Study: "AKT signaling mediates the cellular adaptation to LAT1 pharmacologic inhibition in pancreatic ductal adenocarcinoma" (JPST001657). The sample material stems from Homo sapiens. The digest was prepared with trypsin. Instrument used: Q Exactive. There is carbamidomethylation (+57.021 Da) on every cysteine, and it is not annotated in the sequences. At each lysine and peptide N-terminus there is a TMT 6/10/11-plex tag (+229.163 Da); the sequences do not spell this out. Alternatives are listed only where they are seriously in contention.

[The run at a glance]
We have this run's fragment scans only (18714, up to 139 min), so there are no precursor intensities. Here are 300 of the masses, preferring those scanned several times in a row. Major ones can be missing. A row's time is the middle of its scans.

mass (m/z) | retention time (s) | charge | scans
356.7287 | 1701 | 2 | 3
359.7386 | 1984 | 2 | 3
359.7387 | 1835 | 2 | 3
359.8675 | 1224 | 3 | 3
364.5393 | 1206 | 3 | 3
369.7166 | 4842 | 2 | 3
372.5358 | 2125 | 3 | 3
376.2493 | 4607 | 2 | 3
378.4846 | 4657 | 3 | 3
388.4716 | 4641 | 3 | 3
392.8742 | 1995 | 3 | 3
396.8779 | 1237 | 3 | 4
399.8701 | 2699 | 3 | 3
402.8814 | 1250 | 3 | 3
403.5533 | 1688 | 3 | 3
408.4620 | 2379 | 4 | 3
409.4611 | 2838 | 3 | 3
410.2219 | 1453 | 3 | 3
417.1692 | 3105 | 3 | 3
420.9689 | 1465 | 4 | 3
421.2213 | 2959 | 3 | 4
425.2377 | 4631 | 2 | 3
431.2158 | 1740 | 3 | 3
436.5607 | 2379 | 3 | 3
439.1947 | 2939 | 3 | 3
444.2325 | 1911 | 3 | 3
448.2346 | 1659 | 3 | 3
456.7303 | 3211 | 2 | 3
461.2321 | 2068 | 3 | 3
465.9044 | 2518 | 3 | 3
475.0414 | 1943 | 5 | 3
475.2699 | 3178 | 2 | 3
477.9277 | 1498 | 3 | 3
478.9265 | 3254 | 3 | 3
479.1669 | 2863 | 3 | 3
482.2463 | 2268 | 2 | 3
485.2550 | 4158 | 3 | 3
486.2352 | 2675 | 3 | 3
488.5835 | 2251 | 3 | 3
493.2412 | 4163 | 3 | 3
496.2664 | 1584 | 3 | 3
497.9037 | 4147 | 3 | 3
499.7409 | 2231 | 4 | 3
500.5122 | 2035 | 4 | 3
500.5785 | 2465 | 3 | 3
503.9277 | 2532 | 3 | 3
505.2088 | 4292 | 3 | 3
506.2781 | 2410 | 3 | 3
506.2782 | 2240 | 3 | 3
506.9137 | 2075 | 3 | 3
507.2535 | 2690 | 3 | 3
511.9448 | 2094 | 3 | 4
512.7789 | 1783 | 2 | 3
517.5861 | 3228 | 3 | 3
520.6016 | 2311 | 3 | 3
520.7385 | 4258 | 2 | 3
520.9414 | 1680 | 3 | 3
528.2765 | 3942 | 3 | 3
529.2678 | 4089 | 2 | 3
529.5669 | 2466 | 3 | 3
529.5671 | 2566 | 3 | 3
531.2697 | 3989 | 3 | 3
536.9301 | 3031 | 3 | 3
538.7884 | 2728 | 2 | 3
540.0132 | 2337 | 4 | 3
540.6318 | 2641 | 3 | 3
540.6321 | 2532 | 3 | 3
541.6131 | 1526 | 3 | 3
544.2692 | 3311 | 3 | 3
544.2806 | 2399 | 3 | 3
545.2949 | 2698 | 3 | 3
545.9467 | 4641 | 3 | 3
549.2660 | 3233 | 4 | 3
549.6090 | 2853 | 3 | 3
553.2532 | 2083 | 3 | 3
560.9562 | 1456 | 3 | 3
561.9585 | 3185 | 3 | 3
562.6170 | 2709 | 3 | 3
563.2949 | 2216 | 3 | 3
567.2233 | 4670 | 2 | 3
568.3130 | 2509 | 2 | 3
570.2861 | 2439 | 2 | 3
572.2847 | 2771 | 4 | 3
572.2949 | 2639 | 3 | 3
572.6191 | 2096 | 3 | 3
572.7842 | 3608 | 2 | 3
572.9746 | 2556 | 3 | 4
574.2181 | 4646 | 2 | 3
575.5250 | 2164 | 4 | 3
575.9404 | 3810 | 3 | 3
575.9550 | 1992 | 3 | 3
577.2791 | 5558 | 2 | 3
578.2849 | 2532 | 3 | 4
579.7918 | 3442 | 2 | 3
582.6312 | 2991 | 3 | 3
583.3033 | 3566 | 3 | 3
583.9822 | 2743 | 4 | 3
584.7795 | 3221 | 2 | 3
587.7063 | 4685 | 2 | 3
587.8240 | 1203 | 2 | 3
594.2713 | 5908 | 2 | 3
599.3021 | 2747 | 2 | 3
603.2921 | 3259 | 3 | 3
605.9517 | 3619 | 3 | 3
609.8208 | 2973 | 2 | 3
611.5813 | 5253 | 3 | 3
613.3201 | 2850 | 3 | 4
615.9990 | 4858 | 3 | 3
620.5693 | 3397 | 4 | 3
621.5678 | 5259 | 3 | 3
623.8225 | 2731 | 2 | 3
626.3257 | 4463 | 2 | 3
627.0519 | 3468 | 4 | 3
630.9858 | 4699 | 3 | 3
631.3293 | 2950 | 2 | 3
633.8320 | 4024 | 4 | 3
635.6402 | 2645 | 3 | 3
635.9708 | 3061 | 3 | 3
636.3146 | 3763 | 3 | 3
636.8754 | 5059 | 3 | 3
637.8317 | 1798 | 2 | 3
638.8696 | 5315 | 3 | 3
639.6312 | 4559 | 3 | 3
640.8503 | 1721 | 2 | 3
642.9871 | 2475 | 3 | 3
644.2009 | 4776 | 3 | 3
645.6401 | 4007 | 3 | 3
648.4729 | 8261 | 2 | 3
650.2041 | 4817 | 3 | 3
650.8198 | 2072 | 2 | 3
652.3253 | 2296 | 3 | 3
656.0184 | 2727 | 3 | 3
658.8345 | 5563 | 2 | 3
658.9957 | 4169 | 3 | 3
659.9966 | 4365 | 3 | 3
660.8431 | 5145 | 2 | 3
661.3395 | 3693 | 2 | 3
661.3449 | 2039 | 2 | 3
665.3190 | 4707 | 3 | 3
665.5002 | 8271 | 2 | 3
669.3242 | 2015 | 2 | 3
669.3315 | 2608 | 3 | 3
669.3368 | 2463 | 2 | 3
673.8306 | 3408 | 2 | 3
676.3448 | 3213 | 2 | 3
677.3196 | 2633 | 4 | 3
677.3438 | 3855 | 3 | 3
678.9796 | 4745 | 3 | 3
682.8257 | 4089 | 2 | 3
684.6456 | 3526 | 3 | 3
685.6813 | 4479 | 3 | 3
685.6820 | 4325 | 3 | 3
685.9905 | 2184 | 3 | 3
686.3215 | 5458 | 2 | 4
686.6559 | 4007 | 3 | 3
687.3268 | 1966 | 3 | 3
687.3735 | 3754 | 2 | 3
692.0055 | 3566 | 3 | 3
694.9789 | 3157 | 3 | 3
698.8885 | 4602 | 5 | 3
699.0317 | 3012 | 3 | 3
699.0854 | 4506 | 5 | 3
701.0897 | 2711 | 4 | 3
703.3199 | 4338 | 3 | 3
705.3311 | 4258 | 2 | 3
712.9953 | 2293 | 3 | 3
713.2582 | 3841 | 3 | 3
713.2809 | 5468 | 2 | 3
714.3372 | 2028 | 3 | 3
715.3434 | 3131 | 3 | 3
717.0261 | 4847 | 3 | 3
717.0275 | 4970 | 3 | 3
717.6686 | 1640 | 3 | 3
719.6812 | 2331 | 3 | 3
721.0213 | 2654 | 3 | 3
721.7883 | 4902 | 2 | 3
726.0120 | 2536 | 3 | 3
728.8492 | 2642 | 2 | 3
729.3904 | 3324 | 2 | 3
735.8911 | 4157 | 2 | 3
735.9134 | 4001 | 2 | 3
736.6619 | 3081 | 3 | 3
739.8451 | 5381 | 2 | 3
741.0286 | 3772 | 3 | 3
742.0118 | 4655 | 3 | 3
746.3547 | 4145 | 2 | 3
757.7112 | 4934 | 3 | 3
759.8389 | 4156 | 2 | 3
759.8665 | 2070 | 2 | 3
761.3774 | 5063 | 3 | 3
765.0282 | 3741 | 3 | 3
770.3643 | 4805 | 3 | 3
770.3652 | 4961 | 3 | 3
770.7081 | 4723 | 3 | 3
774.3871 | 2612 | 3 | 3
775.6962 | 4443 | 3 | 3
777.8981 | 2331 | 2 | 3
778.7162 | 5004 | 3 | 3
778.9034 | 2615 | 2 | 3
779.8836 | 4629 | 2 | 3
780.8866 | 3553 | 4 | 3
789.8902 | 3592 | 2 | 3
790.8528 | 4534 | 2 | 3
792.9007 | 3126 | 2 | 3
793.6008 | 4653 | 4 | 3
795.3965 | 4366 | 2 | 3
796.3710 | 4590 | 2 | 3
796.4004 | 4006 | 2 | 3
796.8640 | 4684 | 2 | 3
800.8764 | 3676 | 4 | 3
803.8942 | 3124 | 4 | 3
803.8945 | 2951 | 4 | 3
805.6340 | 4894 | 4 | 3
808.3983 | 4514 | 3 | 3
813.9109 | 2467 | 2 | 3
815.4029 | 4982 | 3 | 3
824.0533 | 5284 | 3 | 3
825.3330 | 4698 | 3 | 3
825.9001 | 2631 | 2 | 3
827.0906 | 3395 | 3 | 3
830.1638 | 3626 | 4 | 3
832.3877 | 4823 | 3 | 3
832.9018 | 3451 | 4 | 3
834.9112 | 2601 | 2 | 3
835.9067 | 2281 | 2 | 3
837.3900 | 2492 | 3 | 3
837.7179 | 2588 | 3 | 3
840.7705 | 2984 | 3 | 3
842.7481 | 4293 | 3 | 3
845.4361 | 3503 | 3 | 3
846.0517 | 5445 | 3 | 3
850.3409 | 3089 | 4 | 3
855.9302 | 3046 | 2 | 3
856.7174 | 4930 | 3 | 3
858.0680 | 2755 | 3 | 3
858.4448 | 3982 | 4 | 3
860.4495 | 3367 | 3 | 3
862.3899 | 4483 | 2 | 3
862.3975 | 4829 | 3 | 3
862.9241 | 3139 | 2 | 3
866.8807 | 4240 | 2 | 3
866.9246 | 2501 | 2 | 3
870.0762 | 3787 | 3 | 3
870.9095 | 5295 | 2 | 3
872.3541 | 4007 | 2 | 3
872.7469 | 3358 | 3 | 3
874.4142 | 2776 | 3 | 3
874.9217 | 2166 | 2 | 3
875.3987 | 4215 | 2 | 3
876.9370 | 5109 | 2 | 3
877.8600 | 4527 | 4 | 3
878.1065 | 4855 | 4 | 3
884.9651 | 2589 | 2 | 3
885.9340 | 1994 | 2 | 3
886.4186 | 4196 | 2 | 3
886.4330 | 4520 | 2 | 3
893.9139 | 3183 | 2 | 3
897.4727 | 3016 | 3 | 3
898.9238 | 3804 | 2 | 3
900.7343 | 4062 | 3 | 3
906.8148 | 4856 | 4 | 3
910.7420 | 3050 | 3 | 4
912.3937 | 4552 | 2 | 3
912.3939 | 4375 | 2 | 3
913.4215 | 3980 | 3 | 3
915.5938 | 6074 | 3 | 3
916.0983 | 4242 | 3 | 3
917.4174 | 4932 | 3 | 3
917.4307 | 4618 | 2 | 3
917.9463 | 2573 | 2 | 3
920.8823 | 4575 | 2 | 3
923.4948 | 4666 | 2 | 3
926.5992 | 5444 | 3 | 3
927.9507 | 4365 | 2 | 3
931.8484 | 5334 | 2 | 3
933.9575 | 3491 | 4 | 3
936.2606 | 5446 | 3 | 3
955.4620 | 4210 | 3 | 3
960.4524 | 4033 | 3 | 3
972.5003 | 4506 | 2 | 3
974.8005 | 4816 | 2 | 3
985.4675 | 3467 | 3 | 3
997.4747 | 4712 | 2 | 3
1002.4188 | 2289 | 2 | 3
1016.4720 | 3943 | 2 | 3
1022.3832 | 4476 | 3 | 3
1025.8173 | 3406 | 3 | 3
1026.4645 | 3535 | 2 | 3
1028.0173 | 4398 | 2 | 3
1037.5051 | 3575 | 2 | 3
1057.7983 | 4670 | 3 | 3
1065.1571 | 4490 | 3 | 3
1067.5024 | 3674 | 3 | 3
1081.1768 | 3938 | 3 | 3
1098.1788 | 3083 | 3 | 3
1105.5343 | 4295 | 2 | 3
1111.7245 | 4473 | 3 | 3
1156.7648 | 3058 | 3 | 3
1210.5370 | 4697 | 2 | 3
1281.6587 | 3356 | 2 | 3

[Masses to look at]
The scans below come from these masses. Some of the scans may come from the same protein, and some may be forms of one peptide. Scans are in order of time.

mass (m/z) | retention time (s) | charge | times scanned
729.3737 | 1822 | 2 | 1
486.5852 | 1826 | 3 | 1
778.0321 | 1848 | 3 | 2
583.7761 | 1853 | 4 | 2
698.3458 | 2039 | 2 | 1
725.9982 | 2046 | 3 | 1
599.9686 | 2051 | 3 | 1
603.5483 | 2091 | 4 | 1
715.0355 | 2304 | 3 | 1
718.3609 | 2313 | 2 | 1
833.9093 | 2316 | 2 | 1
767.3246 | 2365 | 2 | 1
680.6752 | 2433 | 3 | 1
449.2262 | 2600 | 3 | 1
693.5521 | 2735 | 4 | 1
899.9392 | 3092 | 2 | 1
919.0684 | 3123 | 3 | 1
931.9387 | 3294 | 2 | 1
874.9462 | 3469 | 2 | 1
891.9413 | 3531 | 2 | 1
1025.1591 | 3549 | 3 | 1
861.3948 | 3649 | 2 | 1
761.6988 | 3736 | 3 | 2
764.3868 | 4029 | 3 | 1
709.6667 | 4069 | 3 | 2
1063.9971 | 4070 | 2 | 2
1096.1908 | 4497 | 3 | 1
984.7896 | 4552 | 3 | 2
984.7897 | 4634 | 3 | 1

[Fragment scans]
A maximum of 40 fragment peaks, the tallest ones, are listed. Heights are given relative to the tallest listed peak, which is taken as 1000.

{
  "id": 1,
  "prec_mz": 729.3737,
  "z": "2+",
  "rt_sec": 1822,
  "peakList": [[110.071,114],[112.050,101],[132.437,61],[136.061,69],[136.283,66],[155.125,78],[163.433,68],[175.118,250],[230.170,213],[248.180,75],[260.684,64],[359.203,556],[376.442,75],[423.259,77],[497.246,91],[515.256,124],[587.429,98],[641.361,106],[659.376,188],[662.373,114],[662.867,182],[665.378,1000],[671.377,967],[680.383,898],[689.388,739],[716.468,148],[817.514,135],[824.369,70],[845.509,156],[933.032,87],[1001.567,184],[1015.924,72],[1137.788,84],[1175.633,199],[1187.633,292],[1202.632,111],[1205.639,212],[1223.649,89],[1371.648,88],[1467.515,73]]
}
Peptide: KEESS[+79.9663]PSR (prob. 95%)
Source protein: Adenylyl cyclase-associated protein 2 (CAP2, P40123)
Peaks accounted for:
ion	m/z
y1	175.12
y3	359.20
b1	587.43
b2	716.47
b3	845.51
y5-H3PO4	515.26
b5-H3PO4	1001.57
a3	817.51
prec-H3PO4++	680.38
whole tag	230.17

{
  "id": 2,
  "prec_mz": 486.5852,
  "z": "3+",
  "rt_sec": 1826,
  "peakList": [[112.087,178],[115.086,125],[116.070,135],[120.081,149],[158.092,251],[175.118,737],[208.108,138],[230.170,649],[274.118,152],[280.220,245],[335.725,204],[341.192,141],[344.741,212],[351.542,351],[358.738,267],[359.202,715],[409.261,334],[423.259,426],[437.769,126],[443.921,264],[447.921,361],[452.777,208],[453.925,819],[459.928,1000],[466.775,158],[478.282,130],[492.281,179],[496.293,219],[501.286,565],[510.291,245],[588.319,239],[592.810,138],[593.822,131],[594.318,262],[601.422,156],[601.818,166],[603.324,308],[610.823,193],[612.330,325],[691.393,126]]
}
Peptide: KEESS[+79.9663]PSR (prob. 98%)
Source protein: Adenylyl cyclase-associated protein 2 (CAP2, P40123)
Peaks accounted for:
ion	m/z
y1	175.12
y3	359.20
b2++	358.74
b3++	423.26
b4++	466.78
y1-NH3	158.09
y3-H2O	341.19
b5-H3PO4++	501.29
prec-H3PO4+++	453.93
immonium R-NH3	112.09
whole tag	230.17

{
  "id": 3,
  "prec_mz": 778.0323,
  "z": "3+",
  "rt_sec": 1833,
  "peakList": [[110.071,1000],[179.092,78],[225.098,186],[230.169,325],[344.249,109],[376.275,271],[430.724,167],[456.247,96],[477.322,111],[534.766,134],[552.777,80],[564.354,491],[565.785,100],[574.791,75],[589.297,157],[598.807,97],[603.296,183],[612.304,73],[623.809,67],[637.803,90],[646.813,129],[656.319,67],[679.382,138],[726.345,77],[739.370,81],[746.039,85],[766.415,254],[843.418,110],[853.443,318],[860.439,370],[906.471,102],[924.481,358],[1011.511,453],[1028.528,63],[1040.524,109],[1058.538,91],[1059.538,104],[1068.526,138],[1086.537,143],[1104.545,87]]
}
Peptide: RGSSSSS[+79.9663]PEHSASSDSTK (prob. 65%); or RGSSSS[+79.9663]SPEHSASSDSTK (prob. 10%); or RGSS[+79.9663]SSSPEHSASSDSTK (prob. 10%); or RGS[+79.9663]SSSSPEHSASSDSTK (prob. 5%)
Same sequence; the site is what is uncertain.
Source protein: Ubiquitin carboxyl-terminal hydrolase 36 (USP36, Q9P275)
Peaks accounted for (first sequence):
ion	m/z
y1	376.28
y2	477.32
y3	564.35
y4	679.38
y5	766.42
y6	853.44
y7	924.48
y8	1011.51
y9++	574.79
y7-H2O	906.47
y9-H2O++	565.79
b7-H3PO4	860.44
b7-H3PO4++	430.72
b9-H3PO4	1086.54
b10-H3PO4++	612.30
internal HS	225.10
immonium H	110.07
whole tag	230.17

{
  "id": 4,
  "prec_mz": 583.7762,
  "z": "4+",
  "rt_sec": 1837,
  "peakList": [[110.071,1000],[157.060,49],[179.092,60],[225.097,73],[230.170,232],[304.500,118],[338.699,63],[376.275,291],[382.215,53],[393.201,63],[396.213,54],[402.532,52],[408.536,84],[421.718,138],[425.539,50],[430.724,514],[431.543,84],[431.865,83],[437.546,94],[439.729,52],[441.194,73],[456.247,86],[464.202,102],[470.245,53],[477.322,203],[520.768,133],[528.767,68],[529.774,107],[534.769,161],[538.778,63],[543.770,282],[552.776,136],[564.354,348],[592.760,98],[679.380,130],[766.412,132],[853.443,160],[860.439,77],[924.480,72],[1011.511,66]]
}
Peptide: RGSSSSS[+79.9663]PEHSASSDSTK (prob. 95%)
Source protein: Ubiquitin carboxyl-terminal hydrolase 36 (USP36, Q9P275)
Peaks accounted for:
ion	m/z
y1	376.28
y2	477.32
y3	564.35
y4	679.38
y5	766.41
y6	853.44
y7	924.48
y8	1011.51
b6++	396.21
b9++	592.76
b10+++	441.19
b7-H3PO4	860.44
b7-H3PO4++	430.72
b9-H3PO4++	543.77
internal HS	225.10
immonium H	110.07
whole tag	230.17

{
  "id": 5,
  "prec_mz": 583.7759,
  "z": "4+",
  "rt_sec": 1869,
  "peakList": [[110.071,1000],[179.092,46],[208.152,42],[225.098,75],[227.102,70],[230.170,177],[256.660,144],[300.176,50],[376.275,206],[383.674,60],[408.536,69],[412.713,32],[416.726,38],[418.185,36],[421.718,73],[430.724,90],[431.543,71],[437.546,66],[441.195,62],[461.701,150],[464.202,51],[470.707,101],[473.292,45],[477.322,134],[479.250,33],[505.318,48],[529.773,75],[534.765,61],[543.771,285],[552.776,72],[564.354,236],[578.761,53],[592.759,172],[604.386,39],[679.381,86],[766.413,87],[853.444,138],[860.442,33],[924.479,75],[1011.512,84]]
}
Same precursor as scan 4. A modification may sit on another residue here, which would move the fragments between the two sites. Shared peaks include that scan's y1, y2, y3, y4, y5, y6, y7 and y8.
Peptide: RGS[+79.9663]SSSSPEHSASSDSTK (prob. 85%); or RGSS[+79.9663]SSSPEHSASSDSTK (prob. 10%)
Same sequence; the site is what is uncertain.
Source protein: Ubiquitin carboxyl-terminal hydrolase 36 (USP36, Q9P275)
Peaks accounted for (first sequence):
ion	m/z
y1	376.28
y2	477.32
y3	564.35
y4	679.38
y5	766.41
y6	853.44
y7	924.48
y8	1011.51
b9++	592.76
b10+++	441.20
b3-H3PO4++	256.66
b4-H3PO4++	300.18
b5-H2O++	383.67
b7-H3PO4	860.44
b7-H3PO4++	430.72
b7-H2O++	470.71
b8-H3PO4++	479.25
b9-H3PO4++	543.77
internal HS	225.10
internal PE	227.10
immonium H	110.07
whole tag	230.17

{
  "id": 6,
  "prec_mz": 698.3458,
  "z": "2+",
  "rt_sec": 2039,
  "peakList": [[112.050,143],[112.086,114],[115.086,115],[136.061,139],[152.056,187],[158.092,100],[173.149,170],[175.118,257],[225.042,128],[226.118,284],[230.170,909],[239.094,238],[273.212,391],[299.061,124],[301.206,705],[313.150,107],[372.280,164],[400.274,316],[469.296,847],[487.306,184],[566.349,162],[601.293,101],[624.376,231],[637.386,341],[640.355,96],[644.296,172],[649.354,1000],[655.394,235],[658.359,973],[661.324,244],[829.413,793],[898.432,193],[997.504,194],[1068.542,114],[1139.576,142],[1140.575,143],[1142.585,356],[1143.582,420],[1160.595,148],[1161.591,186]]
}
Peptide: AVS[+79.9663]PAPQSSSR (prob. 99%)
Source protein: Ubiquitin carboxyl-terminal hydrolase 36 (USP36, Q9P275)
Peaks accounted for:
ion	m/z
y1	175.12
y6	661.32
y8	829.41
b1	301.21
b2	400.27
y1-NH3	158.09
y6-NH3	644.30
y9-H3PO4	898.43
y10-H3PO4	997.50
b3-H3PO4	469.30
b4-H3PO4	566.35
b5-H3PO4	637.39
a1	273.21
a2	372.28
prec-H3PO4++	649.35
internal PQ	226.12
internal PQS	313.15
immonium R-NH3	112.09
whole tag	230.17

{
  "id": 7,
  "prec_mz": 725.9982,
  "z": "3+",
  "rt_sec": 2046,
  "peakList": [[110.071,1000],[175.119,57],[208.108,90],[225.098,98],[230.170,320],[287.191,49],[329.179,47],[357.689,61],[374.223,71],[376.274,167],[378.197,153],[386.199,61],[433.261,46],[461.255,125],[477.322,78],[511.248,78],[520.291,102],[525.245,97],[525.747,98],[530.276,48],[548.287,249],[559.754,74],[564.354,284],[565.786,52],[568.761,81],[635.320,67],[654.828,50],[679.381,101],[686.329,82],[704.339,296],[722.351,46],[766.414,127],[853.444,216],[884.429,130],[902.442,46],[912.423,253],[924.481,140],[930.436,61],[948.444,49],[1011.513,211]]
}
Compared with scan 5, this peptide measures about 156.10 Da lighter. Shared peaks include that scan's y1, y2, y3, y4, y5, y6 and y7.
Peptide: GSSSSSPEHS[+79.9663]ASSDSTK (prob. 60%); or GSSSSS[+79.9663]PEHSASSDSTK (prob. 40%)
Same sequence; the site is what is uncertain.
Source protein: Ubiquitin carboxyl-terminal hydrolase 36 (USP36, Q9P275)
Peaks accounted for (first sequence):
ion	m/z
y1	376.27
y2	477.32
y3	564.35
y4	679.38
y5	766.41
y6	853.44
y7	924.48
b1	287.19
b2	374.22
b3	461.26
b4	548.29
b5	635.32
b6	722.35
b8	948.44
y9-H3PO4++	565.79
b4-H2O	530.28
b6-H2O	704.34
b8-H2O	930.44
a3	433.26
a4	520.29
immonium H	110.07
whole tag	230.17

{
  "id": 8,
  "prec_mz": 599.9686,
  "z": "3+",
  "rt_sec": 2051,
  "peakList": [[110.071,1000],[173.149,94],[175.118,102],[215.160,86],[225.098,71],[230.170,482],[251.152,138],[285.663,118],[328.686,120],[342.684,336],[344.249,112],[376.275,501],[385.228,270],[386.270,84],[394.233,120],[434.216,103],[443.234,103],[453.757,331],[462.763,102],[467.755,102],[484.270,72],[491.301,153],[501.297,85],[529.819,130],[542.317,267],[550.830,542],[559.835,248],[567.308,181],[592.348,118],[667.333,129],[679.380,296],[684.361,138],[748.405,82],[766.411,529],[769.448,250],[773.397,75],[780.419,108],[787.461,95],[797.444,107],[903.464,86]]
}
Peptide: RDS[+79.9663]NLHSSTDK (prob. 99%)
Source protein: MAP7 domain-containing protein 3 (MAP7D3, Q8IWC1)
Peaks accounted for:
ion	m/z
y1	376.28
y2	491.30
y3	592.35
y4	679.38
y5	766.41
y6	903.46
b1	386.27
b2	501.30
b2++	251.15
y5-H2O	748.41
y6-H2O++	443.23
b2-NH3	484.27
b3-H3PO4++	285.66
b4-H3PO4	684.36
b4-H3PO4++	342.68
b5-H3PO4	797.44
b6-H3PO4++	467.76
prec-H3PO4+++	567.31
internal HS	225.10
immonium H	110.07
whole tag	230.17

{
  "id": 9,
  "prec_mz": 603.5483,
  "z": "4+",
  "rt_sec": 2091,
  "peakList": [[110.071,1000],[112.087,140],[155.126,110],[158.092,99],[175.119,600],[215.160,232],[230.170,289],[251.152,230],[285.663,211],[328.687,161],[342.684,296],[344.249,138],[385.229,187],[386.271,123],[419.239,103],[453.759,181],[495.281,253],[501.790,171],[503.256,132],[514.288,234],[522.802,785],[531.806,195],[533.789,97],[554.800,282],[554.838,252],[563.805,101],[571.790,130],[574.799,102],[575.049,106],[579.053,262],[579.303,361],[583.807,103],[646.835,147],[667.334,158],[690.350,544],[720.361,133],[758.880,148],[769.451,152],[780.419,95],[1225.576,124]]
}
Peptide: RDS[+79.9663]NLHSSTDKEQAER (prob. 99%)
Source protein: MAP7 domain-containing protein 3 (MAP7D3, Q8IWC1)
Peaks accounted for:
ion	m/z
y1	175.12
y4	503.26
y6++	495.28
y9++	646.84
y10++	690.35
y11++	758.88
b1	386.27
b2++	251.15
y1-NH3	158.09
b3-H3PO4++	285.66
b4-H3PO4++	342.68
prec-H3PO4++++	579.05
immonium H	110.07
immonium R-NH3	112.09
whole tag	230.17
prec-H3PO4++++ iso1	579.30

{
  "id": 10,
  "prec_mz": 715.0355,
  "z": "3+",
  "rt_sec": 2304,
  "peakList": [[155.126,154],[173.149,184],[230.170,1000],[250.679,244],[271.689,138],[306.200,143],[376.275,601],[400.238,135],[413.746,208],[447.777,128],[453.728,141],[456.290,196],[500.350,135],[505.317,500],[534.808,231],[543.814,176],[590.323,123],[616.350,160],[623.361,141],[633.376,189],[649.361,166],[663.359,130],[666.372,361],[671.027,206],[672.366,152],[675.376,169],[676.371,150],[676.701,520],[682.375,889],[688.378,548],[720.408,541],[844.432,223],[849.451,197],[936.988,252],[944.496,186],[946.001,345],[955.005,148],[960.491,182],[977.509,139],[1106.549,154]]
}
Peptide: RRS[+79.9663]QSIEQESQEK (prob. 75%); or RRSQS[+79.9663]IEQESQEK (prob. 20%)
Same sequence; the site is what is uncertain.
Source protein: Pre-mRNA-splicing factor 38B (PRPF38B, Q5VTL8)
Peaks accounted for (first sequence):
ion	m/z
y1	376.28
y2	505.32
y3	633.38
y4	720.41
y5	849.45
y6	977.51
y7	1106.55
b2++	271.69
y3-NH3	616.35
y6-NH3	960.49
b3-H3PO4++	306.20
b5-H3PO4++	413.75
b5-H2O++	453.73
b7-H3PO4++	534.81
b9-H3PO4++	663.36
prec-H3PO4+++	682.38
whole tag	230.17

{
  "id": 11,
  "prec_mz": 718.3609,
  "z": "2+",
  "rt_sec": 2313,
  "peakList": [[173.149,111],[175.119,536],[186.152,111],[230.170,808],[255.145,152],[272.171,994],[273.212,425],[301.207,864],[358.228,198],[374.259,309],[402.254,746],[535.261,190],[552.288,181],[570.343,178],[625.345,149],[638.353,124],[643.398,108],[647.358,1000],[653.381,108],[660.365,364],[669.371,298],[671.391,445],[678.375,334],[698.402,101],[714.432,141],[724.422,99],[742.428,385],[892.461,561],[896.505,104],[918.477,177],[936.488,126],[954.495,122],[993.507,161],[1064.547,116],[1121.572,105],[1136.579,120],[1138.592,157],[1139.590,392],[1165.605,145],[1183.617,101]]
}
Peptide: ATPATAPGTS[+79.9663]PR (prob. 95%); or ATPATAPGT[+79.9663]SPR (prob. 5%)
Same sequence; the site is what is uncertain.
Source protein: Arf-GAP with GTPase, ANK repeat and PH domain-containing protein 3 (AGAP3, Q96P47)
Peaks accounted for (first sequence):
ion	m/z
y1	175.12
y2	272.17
b1	301.21
b2	402.25
b4	570.34
b5	671.39
b6	742.43
b8	896.51
y2-NH3	255.15
y10-H3PO4	936.49
b5-H2O	653.38
b6-H2O	724.42
a1	273.21
a2	374.26
a5	643.40
a6	714.43
prec-H3PO4++	669.37
whole tag	230.17

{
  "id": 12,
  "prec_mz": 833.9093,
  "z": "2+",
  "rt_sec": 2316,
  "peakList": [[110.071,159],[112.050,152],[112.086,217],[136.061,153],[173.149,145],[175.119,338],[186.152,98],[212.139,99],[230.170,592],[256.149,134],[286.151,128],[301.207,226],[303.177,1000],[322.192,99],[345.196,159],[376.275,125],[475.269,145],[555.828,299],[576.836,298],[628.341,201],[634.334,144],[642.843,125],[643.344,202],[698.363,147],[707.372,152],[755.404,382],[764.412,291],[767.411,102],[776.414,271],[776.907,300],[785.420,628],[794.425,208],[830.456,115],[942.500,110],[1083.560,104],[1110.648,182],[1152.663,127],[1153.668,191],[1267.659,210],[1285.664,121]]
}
Peptide: ASSSGPRS[+79.9663]PLDQR (prob. 65%); or ASSS[+79.9663]GPRSPLDQR (prob. 20%)
Same sequence; the site is what is uncertain.
Source protein: Chromodomain-helicase-DNA-binding protein 1 (CHD1, O14646)
Peaks accounted for (first sequence):
ion	m/z
y1	175.12
y2	303.18
y5	628.34
b1	301.21
b3	475.27
y2-NH3	286.15
b6-H2O	698.36
immonium R-NH3	112.09
whole tag	230.17

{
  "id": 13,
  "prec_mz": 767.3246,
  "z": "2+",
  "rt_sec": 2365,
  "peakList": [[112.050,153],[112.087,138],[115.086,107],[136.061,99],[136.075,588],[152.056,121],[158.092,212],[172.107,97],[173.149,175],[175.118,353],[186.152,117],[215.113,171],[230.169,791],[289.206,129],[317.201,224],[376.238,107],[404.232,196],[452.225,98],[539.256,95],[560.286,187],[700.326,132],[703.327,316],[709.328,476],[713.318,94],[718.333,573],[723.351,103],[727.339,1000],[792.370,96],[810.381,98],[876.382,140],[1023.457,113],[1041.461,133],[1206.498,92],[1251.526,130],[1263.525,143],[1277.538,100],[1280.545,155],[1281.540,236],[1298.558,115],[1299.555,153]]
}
Peptide: SSSS[+79.9663]YSSSGYGR (prob. 60%); or SSS[+79.9663]SYSSSGYGR (prob. 35%)
Same sequence; the site is what is uncertain.
Source protein: Plectin (PLEC, Q15149)
Peaks accounted for (first sequence):
ion	m/z
y1	175.12
y4	452.23
y5	539.26
y7	713.32
y8	876.38
b1	317.20
b2	404.23
y1-NH3	158.09
y2-NH3	215.11
b4-H3PO4	560.29
b5-H3PO4	723.35
b6-H3PO4	810.38
b9-H3PO4	1041.46
a1	289.21
a2	376.24
prec-H3PO4++	718.33
immonium R-NH3	112.09
immonium Y	136.08
whole tag	230.17

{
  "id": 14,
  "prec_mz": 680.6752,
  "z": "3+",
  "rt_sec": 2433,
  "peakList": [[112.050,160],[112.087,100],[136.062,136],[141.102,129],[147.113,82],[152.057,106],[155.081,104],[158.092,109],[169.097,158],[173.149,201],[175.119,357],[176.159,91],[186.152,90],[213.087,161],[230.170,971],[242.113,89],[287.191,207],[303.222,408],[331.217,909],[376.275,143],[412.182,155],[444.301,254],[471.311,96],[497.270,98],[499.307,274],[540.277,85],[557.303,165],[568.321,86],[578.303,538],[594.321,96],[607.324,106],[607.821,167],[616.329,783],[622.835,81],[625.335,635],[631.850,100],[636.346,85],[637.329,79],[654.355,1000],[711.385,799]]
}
Peptide: TPAPDPGSPRT[+79.9663]PPPTSR (prob. 50%); or TPAPDPGS[+79.9663]PRTPPPTSR (prob. 40%)
Same sequence; the site is what is uncertain.
Source protein: DnaJ homolog subfamily C member 30, mitochondrial (DNAJC30, Q96LL9)
Peaks accounted for (first sequence):
ion	m/z
y1	175.12
y5	557.30
y6	654.36
b1	331.22
b3	499.31
b5	711.39
y1-NH3	158.09
y5-NH3	540.28
y6-H2O	636.35
y6-NH3	637.33
y12-H3PO4++	616.33
b10-H2O++	594.32
a1	303.22
a3	471.31
internal PA-CO	141.10
internal PG	155.08
internal PA	169.10
internal PD	213.09
internal PGS	242.11
immonium R-NH3	112.09
whole tag	230.17

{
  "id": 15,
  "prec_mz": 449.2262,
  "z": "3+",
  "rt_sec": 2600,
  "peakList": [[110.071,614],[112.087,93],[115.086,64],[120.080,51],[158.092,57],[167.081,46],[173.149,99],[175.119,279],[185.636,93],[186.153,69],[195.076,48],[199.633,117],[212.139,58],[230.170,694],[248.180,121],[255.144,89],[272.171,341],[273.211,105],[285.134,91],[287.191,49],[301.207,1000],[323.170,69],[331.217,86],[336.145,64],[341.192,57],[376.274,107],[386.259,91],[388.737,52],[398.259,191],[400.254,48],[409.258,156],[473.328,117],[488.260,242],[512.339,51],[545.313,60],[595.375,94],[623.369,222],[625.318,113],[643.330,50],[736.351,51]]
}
Peptide: APPQHFS[+79.9663]PR (prob. 99%)
Source protein: Ubiquitin carboxyl-terminal hydrolase 36 (USP36, Q9P275)
Peaks accounted for:
ion	m/z
y1	175.12
y2	272.17
b1	301.21
b2	398.26
b4	623.37
y1-NH3	158.09
y2-NH3	255.14
y3-H3PO4	341.19
y4-H3PO4	488.26
y5-H3PO4	625.32
a1	273.21
a4	595.38
internal HF	285.13
internal PPQ	323.17
immonium H	110.07
immonium R-NH3	112.09
immonium F	120.08
whole tag	230.17

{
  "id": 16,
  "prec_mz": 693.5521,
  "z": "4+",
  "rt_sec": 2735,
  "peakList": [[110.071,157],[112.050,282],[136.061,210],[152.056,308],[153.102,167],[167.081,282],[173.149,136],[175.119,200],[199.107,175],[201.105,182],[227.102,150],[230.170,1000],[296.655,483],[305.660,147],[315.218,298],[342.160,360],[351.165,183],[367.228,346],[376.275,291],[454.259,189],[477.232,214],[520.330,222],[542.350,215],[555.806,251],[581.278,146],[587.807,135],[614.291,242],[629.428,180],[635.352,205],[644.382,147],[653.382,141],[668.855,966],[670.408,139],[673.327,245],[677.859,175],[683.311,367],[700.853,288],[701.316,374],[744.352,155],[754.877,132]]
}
Peptide: HSCSPMGDGDPEAM[+15.9949]EES[+79.9663]PRK (prob. 90%)
Source protein: Ubiquitin carboxyl-terminal hydrolase 36 (USP36, Q9P275)
Peaks accounted for:
ion	m/z
y1	376.28
y3	629.43
y3++	315.22
b1	367.23
b2	454.26
b3	614.29
b4	701.32
b4++	351.17
y8-H3PO4++	587.81
y10-H3PO4++	700.85
b4-H2O	683.31
b4-H2O++	342.16
a4	673.33
immonium H	110.07
whole tag	230.17

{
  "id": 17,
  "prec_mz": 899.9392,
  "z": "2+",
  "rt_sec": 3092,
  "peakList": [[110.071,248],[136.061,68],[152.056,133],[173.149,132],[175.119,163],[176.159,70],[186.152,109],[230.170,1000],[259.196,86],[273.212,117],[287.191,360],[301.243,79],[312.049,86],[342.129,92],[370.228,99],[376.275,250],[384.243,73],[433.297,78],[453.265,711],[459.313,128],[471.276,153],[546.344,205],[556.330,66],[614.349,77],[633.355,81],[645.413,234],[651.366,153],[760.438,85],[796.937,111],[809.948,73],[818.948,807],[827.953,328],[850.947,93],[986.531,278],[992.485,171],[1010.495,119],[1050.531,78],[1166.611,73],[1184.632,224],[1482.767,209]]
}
Peptide: GPSPT[+79.9663]PEDVSM[+15.9949]K (prob. 90%); or GPS[+79.9663]PTPEDVSM[+15.9949]K (prob. 5%)
Same sequence; the site is what is uncertain.
Source protein: G2/mitotic-specific cyclin-B2 (CCNB2, O95067)
Peaks accounted for (first sequence):
ion	m/z
y1	376.28
y7	1050.53
b1	287.19
b2	384.24
b3	471.28
y2-CH4SO	459.31
y3-CH4SO	546.34
y4-CH4SO	645.41
y5-CH4SO	760.44
y7-CH4SO	986.53
b3-H2O	453.27
b5-H3PO4	651.37
b8-H3PO4	992.49
a1	259.20
prec-H3PO4++	850.95
internal PED	342.13
whole tag	230.17

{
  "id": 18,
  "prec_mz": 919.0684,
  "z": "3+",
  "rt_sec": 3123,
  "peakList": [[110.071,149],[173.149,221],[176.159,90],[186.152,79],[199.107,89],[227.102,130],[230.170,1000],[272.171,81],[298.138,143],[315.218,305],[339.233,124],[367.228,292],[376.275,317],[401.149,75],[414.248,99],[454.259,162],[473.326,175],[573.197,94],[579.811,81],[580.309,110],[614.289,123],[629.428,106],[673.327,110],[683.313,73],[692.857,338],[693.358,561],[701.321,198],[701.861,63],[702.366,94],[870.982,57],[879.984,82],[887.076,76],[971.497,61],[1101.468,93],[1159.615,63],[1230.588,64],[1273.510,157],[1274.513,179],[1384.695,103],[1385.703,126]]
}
Compared with scan 16, this peptide measures about 16.00 Da lighter. Recurring here: scan 16's b1, b2, b3, b4, y1, y3 and y3++.
Peptide: HSCSPMGDGDPEAMEES[+79.9663]PRK (prob. 99%)
Source protein: Ubiquitin carboxyl-terminal hydrolase 36 (USP36, Q9P275)
Peaks accounted for:
ion	m/z
y1	376.28
y3	629.43
y3++	315.22
b1	367.23
b2	454.26
b3	614.29
b4	701.32
b8	1101.47
b10	1273.51
y5-H3PO4++	414.25
y8-H3PO4++	579.81
y10-H3PO4	1384.70
y10-H3PO4++	692.86
b4-H2O	683.31
a1	339.23
a4	673.33
internal PE-CO	199.11
internal PE	227.10
internal PEA	298.14
internal PMGD	401.15
internal PMGDGD	573.20
immonium H	110.07
whole tag	230.17
y8-H3PO4++ iso1	580.31
y10-H3PO4++ iso1	693.36
b10 iso1	1274.51
y10-H3PO4 iso1	1385.70

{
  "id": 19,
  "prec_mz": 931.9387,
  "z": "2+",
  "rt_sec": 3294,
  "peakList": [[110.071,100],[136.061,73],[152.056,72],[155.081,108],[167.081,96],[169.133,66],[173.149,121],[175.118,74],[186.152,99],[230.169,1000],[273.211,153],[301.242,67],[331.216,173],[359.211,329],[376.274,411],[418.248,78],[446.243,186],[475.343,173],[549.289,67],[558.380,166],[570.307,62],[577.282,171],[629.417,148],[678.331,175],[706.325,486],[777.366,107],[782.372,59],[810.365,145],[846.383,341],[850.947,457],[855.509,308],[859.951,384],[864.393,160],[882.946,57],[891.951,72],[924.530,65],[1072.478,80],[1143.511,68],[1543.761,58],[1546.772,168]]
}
Peptide: ESMEAS[+79.9663]PEAM[+15.9949]VK (prob. 99%)
Source protein: MAP7 domain-containing protein 3 (MAP7D3, Q8IWC1)
Peaks accounted for:
ion	m/z
y1	376.27
y2	475.34
b1	359.21
b2	446.24
b3	577.28
b4	706.33
b5	777.37
y3-CH4SO	558.38
y4-CH4SO	629.42
y6-CH4SO	855.51
b6-H3PO4	846.38
b8-H3PO4	1072.48
b9-H3PO4	1143.51
a1	331.22
a2	418.25
a3	549.29
a4	678.33
prec-H3PO4++	882.95
whole tag	230.17

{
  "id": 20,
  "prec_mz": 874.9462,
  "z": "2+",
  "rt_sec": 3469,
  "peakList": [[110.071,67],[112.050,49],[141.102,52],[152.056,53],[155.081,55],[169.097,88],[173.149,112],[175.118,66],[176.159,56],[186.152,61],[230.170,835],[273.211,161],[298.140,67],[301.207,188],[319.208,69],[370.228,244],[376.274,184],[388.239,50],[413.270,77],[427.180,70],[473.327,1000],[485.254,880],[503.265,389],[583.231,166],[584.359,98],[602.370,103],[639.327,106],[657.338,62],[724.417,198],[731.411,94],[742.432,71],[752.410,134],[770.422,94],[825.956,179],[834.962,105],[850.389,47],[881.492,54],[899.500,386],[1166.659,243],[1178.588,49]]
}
Peptide: AS[+79.9663]DPGLPAEEPK (prob. 99%)
Source protein: Multifunctional protein CAD (CAD, P27708)
Peaks accounted for:
ion	m/z
y1	376.27
y2	473.33
y3	602.37
y4	731.41
y6	899.50
y9	1166.66
b1	301.21
b3	583.23
b6	850.39
y3-H2O	584.36
y6-H2O	881.49
b2-H3PO4	370.23
b3-H3PO4	485.25
b5-H3PO4	639.33
b6-H3PO4	752.41
b10-H3PO4	1178.59
a1	273.21
prec-H3PO4++	825.96
internal PA-CO	141.10
internal PG	155.08
internal PA	169.10
internal PAE	298.14
internal PAEE	427.18
whole tag	230.17

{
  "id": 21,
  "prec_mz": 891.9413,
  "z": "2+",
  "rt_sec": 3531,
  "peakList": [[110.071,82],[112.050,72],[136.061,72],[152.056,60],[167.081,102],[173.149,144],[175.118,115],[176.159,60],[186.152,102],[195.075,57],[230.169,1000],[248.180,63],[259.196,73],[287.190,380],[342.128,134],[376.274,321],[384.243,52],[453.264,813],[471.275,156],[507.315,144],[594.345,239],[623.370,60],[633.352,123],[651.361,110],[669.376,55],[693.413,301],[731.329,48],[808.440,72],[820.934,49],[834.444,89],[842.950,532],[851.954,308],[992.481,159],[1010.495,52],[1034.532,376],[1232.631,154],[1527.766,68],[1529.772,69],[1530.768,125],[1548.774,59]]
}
Relative to scan 17, this peptide measures about 16.00 Da lighter. The peaks in common include scan 17's b1, b2 and y1. Shifted by that mass: that scan's y7 to 1034.53.
Peptide: GPS[+79.9663]PTPEDVSMK (prob. 90%); or GPSPT[+79.9663]PEDVSMK (prob. 5%)
Same sequence; the site is what is uncertain.
Source protein: G2/mitotic-specific cyclin-B2 (CCNB2, O95067)
Peaks accounted for (first sequence):
ion	m/z
y1	376.27
y2	507.32
y3	594.35
y4	693.41
y5	808.44
y7	1034.53
y9	1232.63
b1	287.19
b2	384.24
b3-H3PO4	453.26
b5-H3PO4	651.36
b5-H2O	731.33
b8-H3PO4	992.48
a1	259.20
prec-H3PO4++	842.95
internal PED	342.13
whole tag	230.17

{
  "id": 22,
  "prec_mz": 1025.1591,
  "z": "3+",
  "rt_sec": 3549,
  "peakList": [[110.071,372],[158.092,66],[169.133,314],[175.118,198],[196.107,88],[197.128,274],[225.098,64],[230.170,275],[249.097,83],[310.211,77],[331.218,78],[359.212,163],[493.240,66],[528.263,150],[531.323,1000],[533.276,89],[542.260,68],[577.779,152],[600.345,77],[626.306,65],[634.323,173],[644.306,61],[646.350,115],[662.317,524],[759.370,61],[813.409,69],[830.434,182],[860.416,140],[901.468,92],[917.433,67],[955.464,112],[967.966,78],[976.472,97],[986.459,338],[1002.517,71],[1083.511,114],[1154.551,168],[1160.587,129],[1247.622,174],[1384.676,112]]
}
Peptide: ESSEPTGSPAPVIQHS[+79.9663]SATAPSN[+0.9840]GLSVR (prob. 90%)
Source protein: Cyclic AMP-dependent transcription factor ATF-7 (ATF7, P17544)
Peaks accounted for:
ion	m/z
y1	175.12
y5	531.32
y6	646.35
y8	830.43
y9	901.47
y10	1002.52
y12	1160.59
b1	359.21
b3	533.28
b4	662.32
b5	759.37
b6	860.42
b7	917.43
y1-NH3	158.09
y8-NH3	813.41
b4-H2O	644.31
b8-H2O	986.46
b9-H2O	1083.51
b10-H2O	1154.55
a1	331.22
a4	634.32
internal PV-CO	169.13
internal PV	197.13
internal PVI	310.21
immonium H	110.07
whole tag	230.17

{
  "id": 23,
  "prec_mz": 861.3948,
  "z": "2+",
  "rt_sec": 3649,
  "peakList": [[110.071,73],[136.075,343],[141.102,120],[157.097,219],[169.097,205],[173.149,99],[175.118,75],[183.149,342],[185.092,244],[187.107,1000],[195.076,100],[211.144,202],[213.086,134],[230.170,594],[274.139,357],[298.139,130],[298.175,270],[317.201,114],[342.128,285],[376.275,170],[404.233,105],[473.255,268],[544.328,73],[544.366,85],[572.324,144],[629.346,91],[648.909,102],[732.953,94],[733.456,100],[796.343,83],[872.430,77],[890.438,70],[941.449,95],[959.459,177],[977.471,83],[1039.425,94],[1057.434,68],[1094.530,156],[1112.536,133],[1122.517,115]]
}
Peptide: SSS[+79.9663]VGSSSSYPISPA (prob. 70%)
Source protein: Plectin (PLEC, Q15149), if the peptide is right
Peaks accounted for:
ion	m/z
y2	187.11
y3	274.14
b1	317.20
b2	404.23
y2-H2O	169.10
b3-H3PO4	473.26
b4-H3PO4	572.32
b5-H3PO4	629.35
b6-H2O	796.34
b8-H3PO4	890.44
b9-H3PO4	977.47
b9-H2O	1057.43
internal PIS	298.18
immonium Y	136.08
whole tag	230.17

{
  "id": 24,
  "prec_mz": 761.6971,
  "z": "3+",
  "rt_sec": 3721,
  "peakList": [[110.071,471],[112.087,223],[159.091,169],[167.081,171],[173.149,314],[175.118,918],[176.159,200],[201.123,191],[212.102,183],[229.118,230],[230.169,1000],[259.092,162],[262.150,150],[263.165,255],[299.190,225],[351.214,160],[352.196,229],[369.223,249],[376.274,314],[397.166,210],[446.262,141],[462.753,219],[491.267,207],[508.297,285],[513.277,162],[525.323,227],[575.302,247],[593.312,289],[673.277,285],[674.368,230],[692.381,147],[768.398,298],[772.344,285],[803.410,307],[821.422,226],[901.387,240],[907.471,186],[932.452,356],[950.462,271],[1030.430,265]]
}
Peptide: S[+79.9663]FEVEEVETPNSTPPRR (prob. 99%)
Source protein: Septin-9 (SEPTIN9, Q9UHD8)
Peaks accounted for:
ion	m/z
y1	175.12
y4	525.32
y4++	263.17
y8++	462.75
y9++	513.28
b1	397.17
b3	673.28
b4	772.34
b5	901.39
b6	1030.43
y4-NH3	508.30
y8-NH3	907.47
b2-H3PO4	446.26
b3-H3PO4	575.30
b4-H3PO4	674.37
b5-H3PO4	803.41
b6-H3PO4	932.45
internal EV-CO	201.12
internal PN	212.10
internal EV	229.12
internal EE	259.09
internal PPR	351.21
immonium R-NH3	112.09
whole tag	230.17

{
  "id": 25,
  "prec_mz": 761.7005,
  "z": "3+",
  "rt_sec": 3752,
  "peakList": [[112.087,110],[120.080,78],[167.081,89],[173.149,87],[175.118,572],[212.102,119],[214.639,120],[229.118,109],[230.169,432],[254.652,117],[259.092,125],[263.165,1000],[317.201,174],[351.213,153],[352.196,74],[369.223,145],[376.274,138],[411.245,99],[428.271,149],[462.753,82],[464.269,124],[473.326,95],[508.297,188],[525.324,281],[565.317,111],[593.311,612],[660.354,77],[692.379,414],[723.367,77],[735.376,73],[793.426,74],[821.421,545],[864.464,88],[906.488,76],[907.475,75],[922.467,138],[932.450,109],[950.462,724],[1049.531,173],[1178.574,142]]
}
The same precursor as scan 24. A modification may sit on another residue here, which would move the fragments between the two sites. Recurring here: scan 24's y1, y4, y4++ and y8++.
Peptide: SFEVEEVET[+79.9663]PNSTPPRR (prob. 70%); or SFEVEEVETPNST[+79.9663]PPRR (prob. 25%)
Same sequence; the site is what is uncertain.
Source protein: Septin-9 (SEPTIN9, Q9UHD8)
Peaks accounted for (first sequence):
ion	m/z
y1	175.12
y3	428.27
y3++	214.64
y4	525.32
y4++	263.17
y8++	462.75
b1	317.20
b2	464.27
b3	593.31
b4	692.38
b5	821.42
b6	950.46
b7	1049.53
b8	1178.57
y3-NH3	411.25
y4-NH3	508.30
y4-NH3++	254.65
y8-H2O	906.49
y8-NH3	907.48
b6-H2O	932.45
a3	565.32
a5	793.43
a6	922.47
internal PN	212.10
internal EV	229.12
internal EE	259.09
internal PPR	351.21
immonium R-NH3	112.09
immonium F	120.08
whole tag	230.17

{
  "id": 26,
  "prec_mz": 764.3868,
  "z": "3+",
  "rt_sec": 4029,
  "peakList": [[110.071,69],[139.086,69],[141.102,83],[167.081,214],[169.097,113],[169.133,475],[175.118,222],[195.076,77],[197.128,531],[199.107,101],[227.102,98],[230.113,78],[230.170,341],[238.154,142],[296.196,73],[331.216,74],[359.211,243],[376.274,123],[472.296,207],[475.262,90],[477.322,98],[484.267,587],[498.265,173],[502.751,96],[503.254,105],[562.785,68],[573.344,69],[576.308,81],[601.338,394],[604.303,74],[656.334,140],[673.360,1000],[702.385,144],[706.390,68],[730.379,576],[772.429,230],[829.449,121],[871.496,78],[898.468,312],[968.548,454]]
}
Peptide: ELEEVS[+79.9663]PETPVVPATTQR (prob. 95%)
Source protein: Plectin (PLEC, Q15149)
Peaks accounted for:
ion	m/z
y1	175.12
y5	576.31
y6	673.36
y7	772.43
y8	871.50
y9	968.55
b1	359.21
b2	472.30
b3	601.34
b4	730.38
b5	829.45
y6-NH3	656.33
b6-H3PO4	898.47
a1	331.22
a3	573.34
a4	702.39
internal PA-CO	141.10
internal PA	169.10
internal PV-CO	169.13
internal PV	197.13
internal TP	199.11
internal PE	227.10
internal TQ	230.11
internal PVV	296.20
whole tag	230.17

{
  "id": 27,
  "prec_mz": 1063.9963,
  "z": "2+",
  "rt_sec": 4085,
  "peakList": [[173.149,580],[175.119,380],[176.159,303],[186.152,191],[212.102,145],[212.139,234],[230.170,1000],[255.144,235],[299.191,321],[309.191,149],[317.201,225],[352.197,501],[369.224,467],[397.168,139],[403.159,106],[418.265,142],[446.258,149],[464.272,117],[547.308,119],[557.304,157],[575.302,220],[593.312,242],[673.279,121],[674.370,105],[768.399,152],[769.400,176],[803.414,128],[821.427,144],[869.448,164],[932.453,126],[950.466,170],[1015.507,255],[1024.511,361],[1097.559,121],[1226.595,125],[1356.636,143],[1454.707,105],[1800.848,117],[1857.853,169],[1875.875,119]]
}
Relative to scan 24, the neutral mass is about 156.09 Da lighter. The peaks in common include that scan's b1, b3 and y1. Shifted by that mass: that scan's y4 to 369.22 (y3 here).
Peptide: S[+79.9663]FEVEEVETPNSTPPR (prob. 99%)
Source protein: Septin-9 (SEPTIN9, Q9UHD8)
Peaks accounted for:
ion	m/z
y1	175.12
y3	369.22
y5	557.30
y7	768.40
y8	869.45
y10	1097.56
y11	1226.60
y13	1454.71
b1	397.17
b3	673.28
y2-NH3	255.14
y3-NH3	352.20
b2-H3PO4	446.26
b3-H3PO4	575.30
b4-H3PO4	674.37
b5-H3PO4	803.41
b6-H3PO4	932.45
whole tag	230.17

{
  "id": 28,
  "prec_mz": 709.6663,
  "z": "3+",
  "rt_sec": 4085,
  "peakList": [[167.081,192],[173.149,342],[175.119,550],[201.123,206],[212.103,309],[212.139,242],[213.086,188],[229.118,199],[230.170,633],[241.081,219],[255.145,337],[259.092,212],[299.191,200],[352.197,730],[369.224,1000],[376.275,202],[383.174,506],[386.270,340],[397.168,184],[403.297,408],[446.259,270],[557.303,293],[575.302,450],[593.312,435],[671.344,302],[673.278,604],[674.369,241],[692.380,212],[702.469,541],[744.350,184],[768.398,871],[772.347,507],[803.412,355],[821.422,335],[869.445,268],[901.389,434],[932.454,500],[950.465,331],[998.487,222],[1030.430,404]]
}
Same neutral mass as scan 27, at another charge and at about the same time. Shared peaks include that scan's b1, b3, y1, y3, y5, y7 and y8.
Peptide: S[+79.9663]FEVEEVETPNSTPPR (prob. 99%)
Source protein: Septin-9 (SEPTIN9, Q9UHD8)
Peaks accounted for:
ion	m/z
y1	175.12
y3	369.22
y5	557.30
y6	671.34
y7	768.40
y8	869.45
y9	998.49
b1	397.17
b3	673.28
b4	772.35
b5	901.39
b6	1030.43
y2-NH3	255.15
y3-NH3	352.20
b2-H3PO4	446.26
b3-H3PO4	575.30
b4-H3PO4	674.37
b5-H3PO4	803.41
b6-H3PO4	932.45
a4	744.35
internal EV-CO	201.12
internal PN	212.10
internal EV	229.12
internal EE-H2O	241.08
internal EE	259.09
whole tag	230.17

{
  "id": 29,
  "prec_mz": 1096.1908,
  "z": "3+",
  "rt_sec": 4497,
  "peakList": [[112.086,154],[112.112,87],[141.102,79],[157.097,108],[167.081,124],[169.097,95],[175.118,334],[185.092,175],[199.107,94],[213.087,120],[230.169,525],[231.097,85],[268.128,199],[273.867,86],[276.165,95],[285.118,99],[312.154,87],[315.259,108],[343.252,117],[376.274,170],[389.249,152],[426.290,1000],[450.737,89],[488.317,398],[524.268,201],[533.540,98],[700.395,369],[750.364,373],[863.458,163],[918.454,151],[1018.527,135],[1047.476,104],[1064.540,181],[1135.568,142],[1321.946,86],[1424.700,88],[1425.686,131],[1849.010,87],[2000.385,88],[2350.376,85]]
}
Peptide: IT[+79.9663]PEPAVSNTEEPSTTSTASNYPDVLTR (prob. 90%)
Source protein: Nuclear pore complex protein Nup153 (NUP153, P49790)
Peaks accounted for:
ion	m/z
y1	175.12
y2	276.17
y3	389.25
y4	488.32
y6	700.40
y7	863.46
y9	1064.54
y10	1135.57
y13	1424.70
b1	343.25
b2	524.27
b4	750.36
b6	918.45
b2-H3PO4	426.29
a1	315.26
internal PA-CO	141.10
internal PS-CO	157.10
internal PS-H2O	167.08
internal PA	169.10
internal PS	185.09
internal PD	213.09
internal TE	231.10
internal PDV	312.15
immonium R-NH3	112.09
whole tag	230.17

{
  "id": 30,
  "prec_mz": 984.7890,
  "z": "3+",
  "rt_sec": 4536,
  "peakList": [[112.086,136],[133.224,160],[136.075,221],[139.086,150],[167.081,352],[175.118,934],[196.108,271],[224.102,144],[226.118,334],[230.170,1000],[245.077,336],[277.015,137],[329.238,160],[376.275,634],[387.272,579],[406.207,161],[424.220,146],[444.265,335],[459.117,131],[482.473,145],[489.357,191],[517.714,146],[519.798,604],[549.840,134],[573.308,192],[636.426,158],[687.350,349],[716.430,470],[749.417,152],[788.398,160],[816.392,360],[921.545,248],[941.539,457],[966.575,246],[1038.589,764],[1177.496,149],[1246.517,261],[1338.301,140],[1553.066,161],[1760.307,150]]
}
Peptide: VDENENCSSLGS[+79.9663]PSEPPQTLDLVR (prob. 60%); or VDENENCSSLGSPS[+79.9663]EPPQTLDLVR (prob. 15%); or VDENENCSS[+79.9663]LGSPSEPPQTLDLVR (prob. 10%)
Same sequence; the site is what is uncertain.
Source protein: Regulation of nuclear pre-mRNA domain-containing protein 1A (RPRD1A, Q96P16)
Peaks accounted for (first sequence):
ion	m/z
y1	175.12
y3	387.27
y6	716.43
y8	941.54
y9	1038.59
y9++	519.80
b1	329.24
b2	444.27
b3	573.31
b4	687.35
b5	816.39
b8	1177.50
b9-H2O	1246.52
a5	788.40
internal PQ	226.12
internal DE	245.08
internal PPQT	424.22
immonium R-NH3	112.09
whole tag	230.17

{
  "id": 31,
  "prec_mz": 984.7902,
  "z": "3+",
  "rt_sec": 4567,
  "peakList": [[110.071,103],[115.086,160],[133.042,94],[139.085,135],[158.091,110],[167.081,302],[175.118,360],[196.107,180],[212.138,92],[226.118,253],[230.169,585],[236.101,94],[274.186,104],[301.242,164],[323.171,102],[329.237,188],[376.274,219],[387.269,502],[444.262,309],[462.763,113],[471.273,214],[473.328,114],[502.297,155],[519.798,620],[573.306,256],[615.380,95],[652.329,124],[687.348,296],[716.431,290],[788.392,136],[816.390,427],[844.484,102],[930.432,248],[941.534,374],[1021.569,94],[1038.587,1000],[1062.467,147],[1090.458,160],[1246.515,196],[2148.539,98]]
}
Peptide: VDENENCSSLGS[+79.9663]PSEPPQTLDLVR (prob. 55%); or VDENENCSS[+79.9663]LGSPSEPPQTLDLVR (prob. 20%); or VDENENCSSLGSPS[+79.9663]EPPQTLDLVR (prob. 10%); or VDENENCS[+79.9663]SLGSPSEPPQTLDLVR (prob. 10%)
Same sequence; the site is what is uncertain.
Source protein: Regulation of nuclear pre-mRNA domain-containing protein 1A (RPRD1A, Q96P16)
Peaks accounted for (first sequence):
ion	m/z
y1	175.12
y2	274.19
y3	387.27
y4	502.30
y5	615.38
y6	716.43
y7	844.48
y8	941.53
y8++	471.27
y9	1038.59
y9++	519.80
b1	329.24
b2	444.26
b3	573.31
b4	687.35
b5	816.39
b6	930.43
b7	1090.46
y1-NH3	158.09
y8-NH3++	462.76
y9-NH3	1021.57
b9-H2O	1246.52
a1	301.24
a5	788.39
a7	1062.47
internal PQ	226.12
internal PPQ	323.17
internal PPQTLD	652.33
immonium C(cam)	133.04
whole tag	230.17

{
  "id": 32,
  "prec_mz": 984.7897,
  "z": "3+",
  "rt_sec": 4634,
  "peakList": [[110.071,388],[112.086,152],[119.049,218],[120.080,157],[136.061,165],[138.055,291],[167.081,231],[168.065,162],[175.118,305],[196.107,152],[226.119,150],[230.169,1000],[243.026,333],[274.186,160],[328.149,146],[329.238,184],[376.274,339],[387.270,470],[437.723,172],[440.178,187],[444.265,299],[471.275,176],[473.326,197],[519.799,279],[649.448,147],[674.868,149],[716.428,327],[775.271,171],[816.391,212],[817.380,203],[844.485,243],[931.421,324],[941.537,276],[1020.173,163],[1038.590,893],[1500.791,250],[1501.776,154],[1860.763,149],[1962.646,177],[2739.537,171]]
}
Peptide: VDENENCSSLGS[+79.9663]PSEPPQTLDLVR (prob. 40%); or VDENENCS[+79.9663]SLGSPSEPPQTLDLVR (prob. 20%); or VDENENCSS[+79.9663]LGSPSEPPQTLDLVR (prob. 15%); or VDENENCSSLGSPS[+79.9663]EPPQTLDLVR (prob. 10%)
Same sequence; the site is what is uncertain.
Source protein: Regulation of nuclear pre-mRNA domain-containing protein 1A (RPRD1A, Q96P16)
Peaks accounted for (first sequence):
ion	m/z
y1	175.12
y2	274.19
y3	387.27
y6	716.43
y7	844.49
y8	941.54
y8++	471.28
y9	1038.59
y9++	519.80
b1	329.24
b2	444.27
b5	816.39
immonium R-NH3	112.09
whole tag	230.17

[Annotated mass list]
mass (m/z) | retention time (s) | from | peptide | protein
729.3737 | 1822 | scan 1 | KEESS[+79.9663]PSR | CAP2
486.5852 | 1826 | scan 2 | KEESS[+79.9663]PSR | CAP2
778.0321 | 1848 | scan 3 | RGSSSSS[+79.9663]PEHSASSDSTK (site uncertain) | USP36
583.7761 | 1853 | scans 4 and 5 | RGSSSSS[+79.9663]PEHSASSDSTK | USP36
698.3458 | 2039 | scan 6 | AVS[+79.9663]PAPQSSSR | USP36
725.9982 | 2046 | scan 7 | GSSSSSPEHS[+79.9663]ASSDSTK (site uncertain) | USP36
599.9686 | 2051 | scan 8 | RDS[+79.9663]NLHSSTDK | MAP7D3
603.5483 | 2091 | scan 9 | RDS[+79.9663]NLHSSTDKEQAER | MAP7D3
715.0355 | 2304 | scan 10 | RRS[+79.9663]QSIEQESQEK (site uncertain) | PRPF38B
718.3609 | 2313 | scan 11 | ATPATAPGTS[+79.9663]PR (site uncertain) | AGAP3
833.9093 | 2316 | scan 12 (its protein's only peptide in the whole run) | ASSSGPRS[+79.9663]PLDQR (site uncertain) | CHD1 (rests on one peptide)
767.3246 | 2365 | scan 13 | SSSS[+79.9663]YSSSGYGR (site uncertain) | PLEC
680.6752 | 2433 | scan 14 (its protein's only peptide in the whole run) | TPAPDPGSPRT[+79.9663]PPPTSR (site uncertain) | DNAJC30 (rests on one peptide)
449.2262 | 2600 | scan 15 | APPQHFS[+79.9663]PR | USP36
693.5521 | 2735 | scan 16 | HSCSPMGDGDPEAM[+15.9949]EES[+79.9663]PRK | USP36
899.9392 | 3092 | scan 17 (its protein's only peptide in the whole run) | GPSPT[+79.9663]PEDVSM[+15.9949]K (site uncertain) | CCNB2 (rests on one peptide)
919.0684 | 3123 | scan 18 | HSCSPMGDGDPEAMEES[+79.9663]PRK | USP36
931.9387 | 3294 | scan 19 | ESMEAS[+79.9663]PEAM[+15.9949]VK | MAP7D3
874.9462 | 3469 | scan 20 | AS[+79.9663]DPGLPAEEPK | CAD
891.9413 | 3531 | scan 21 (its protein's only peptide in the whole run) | GPS[+79.9663]PTPEDVSMK (site uncertain) | CCNB2 (rests on one peptide)
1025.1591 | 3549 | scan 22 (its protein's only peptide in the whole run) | ESSEPTGSPAPVIQHS[+79.9663]SATAPSN[+0.9840]GLSVR | ATF7 (rests on one peptide)
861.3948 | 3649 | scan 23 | SSS[+79.9663]VGSSSSYPISPA (uncertain) | PLEC, if the peptide is right
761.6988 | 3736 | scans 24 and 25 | S[+79.9663]FEVEEVETPNSTPPRR | SEPTIN9
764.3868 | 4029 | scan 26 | ELEEVS[+79.9663]PETPVVPATTQR | PLEC
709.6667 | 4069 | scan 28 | S[+79.9663]FEVEEVETPNSTPPR | SEPTIN9
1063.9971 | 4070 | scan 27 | S[+79.9663]FEVEEVETPNSTPPR | SEPTIN9
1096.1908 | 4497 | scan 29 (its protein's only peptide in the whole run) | IT[+79.9663]PEPAVSNTEEPSTTSTASNYPDVLTR | NUP153 (rests on one peptide)
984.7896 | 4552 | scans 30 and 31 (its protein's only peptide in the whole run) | VDENENCSSLGS[+79.9663]PSEPPQTLDLVR (site uncertain) | RPRD1A (rests on one peptide)
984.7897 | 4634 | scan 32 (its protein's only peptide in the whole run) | VDENENCSSLGS[+79.9663]PSEPPQTLDLVR (site uncertain) | RPRD1A (rests on one peptide)

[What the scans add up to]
- Scans 3, 4, 5, 6, 7, 15, 16 and 18: 5 peptides of Ubiquitin carboxyl-terminal hydrolase 36 (USP36, Q9P275). These scans cover residues 540-548, 608-625, 740-750 and 936-955 of its 1123 residues.
- Scans 8, 9 and 19: 3 peptides of MAP7 domain-containing protein 3 (MAP7D3, Q8IWC1). These scans cover residues 227-242 and 436-447 of its 876 residues.
- Scans 13 and 26: 2 peptides of Plectin (PLEC, Q15149). These scans cover residues 144-161 and 4655-4666 of its 4684 residues. Scan 23 may belong here too.
- Scans 24, 25, 27 and 28: 2 peptides of Septin-9 (SEPTIN9, Q9UHD8). These scans cover residues 30-46 of its 586 residues.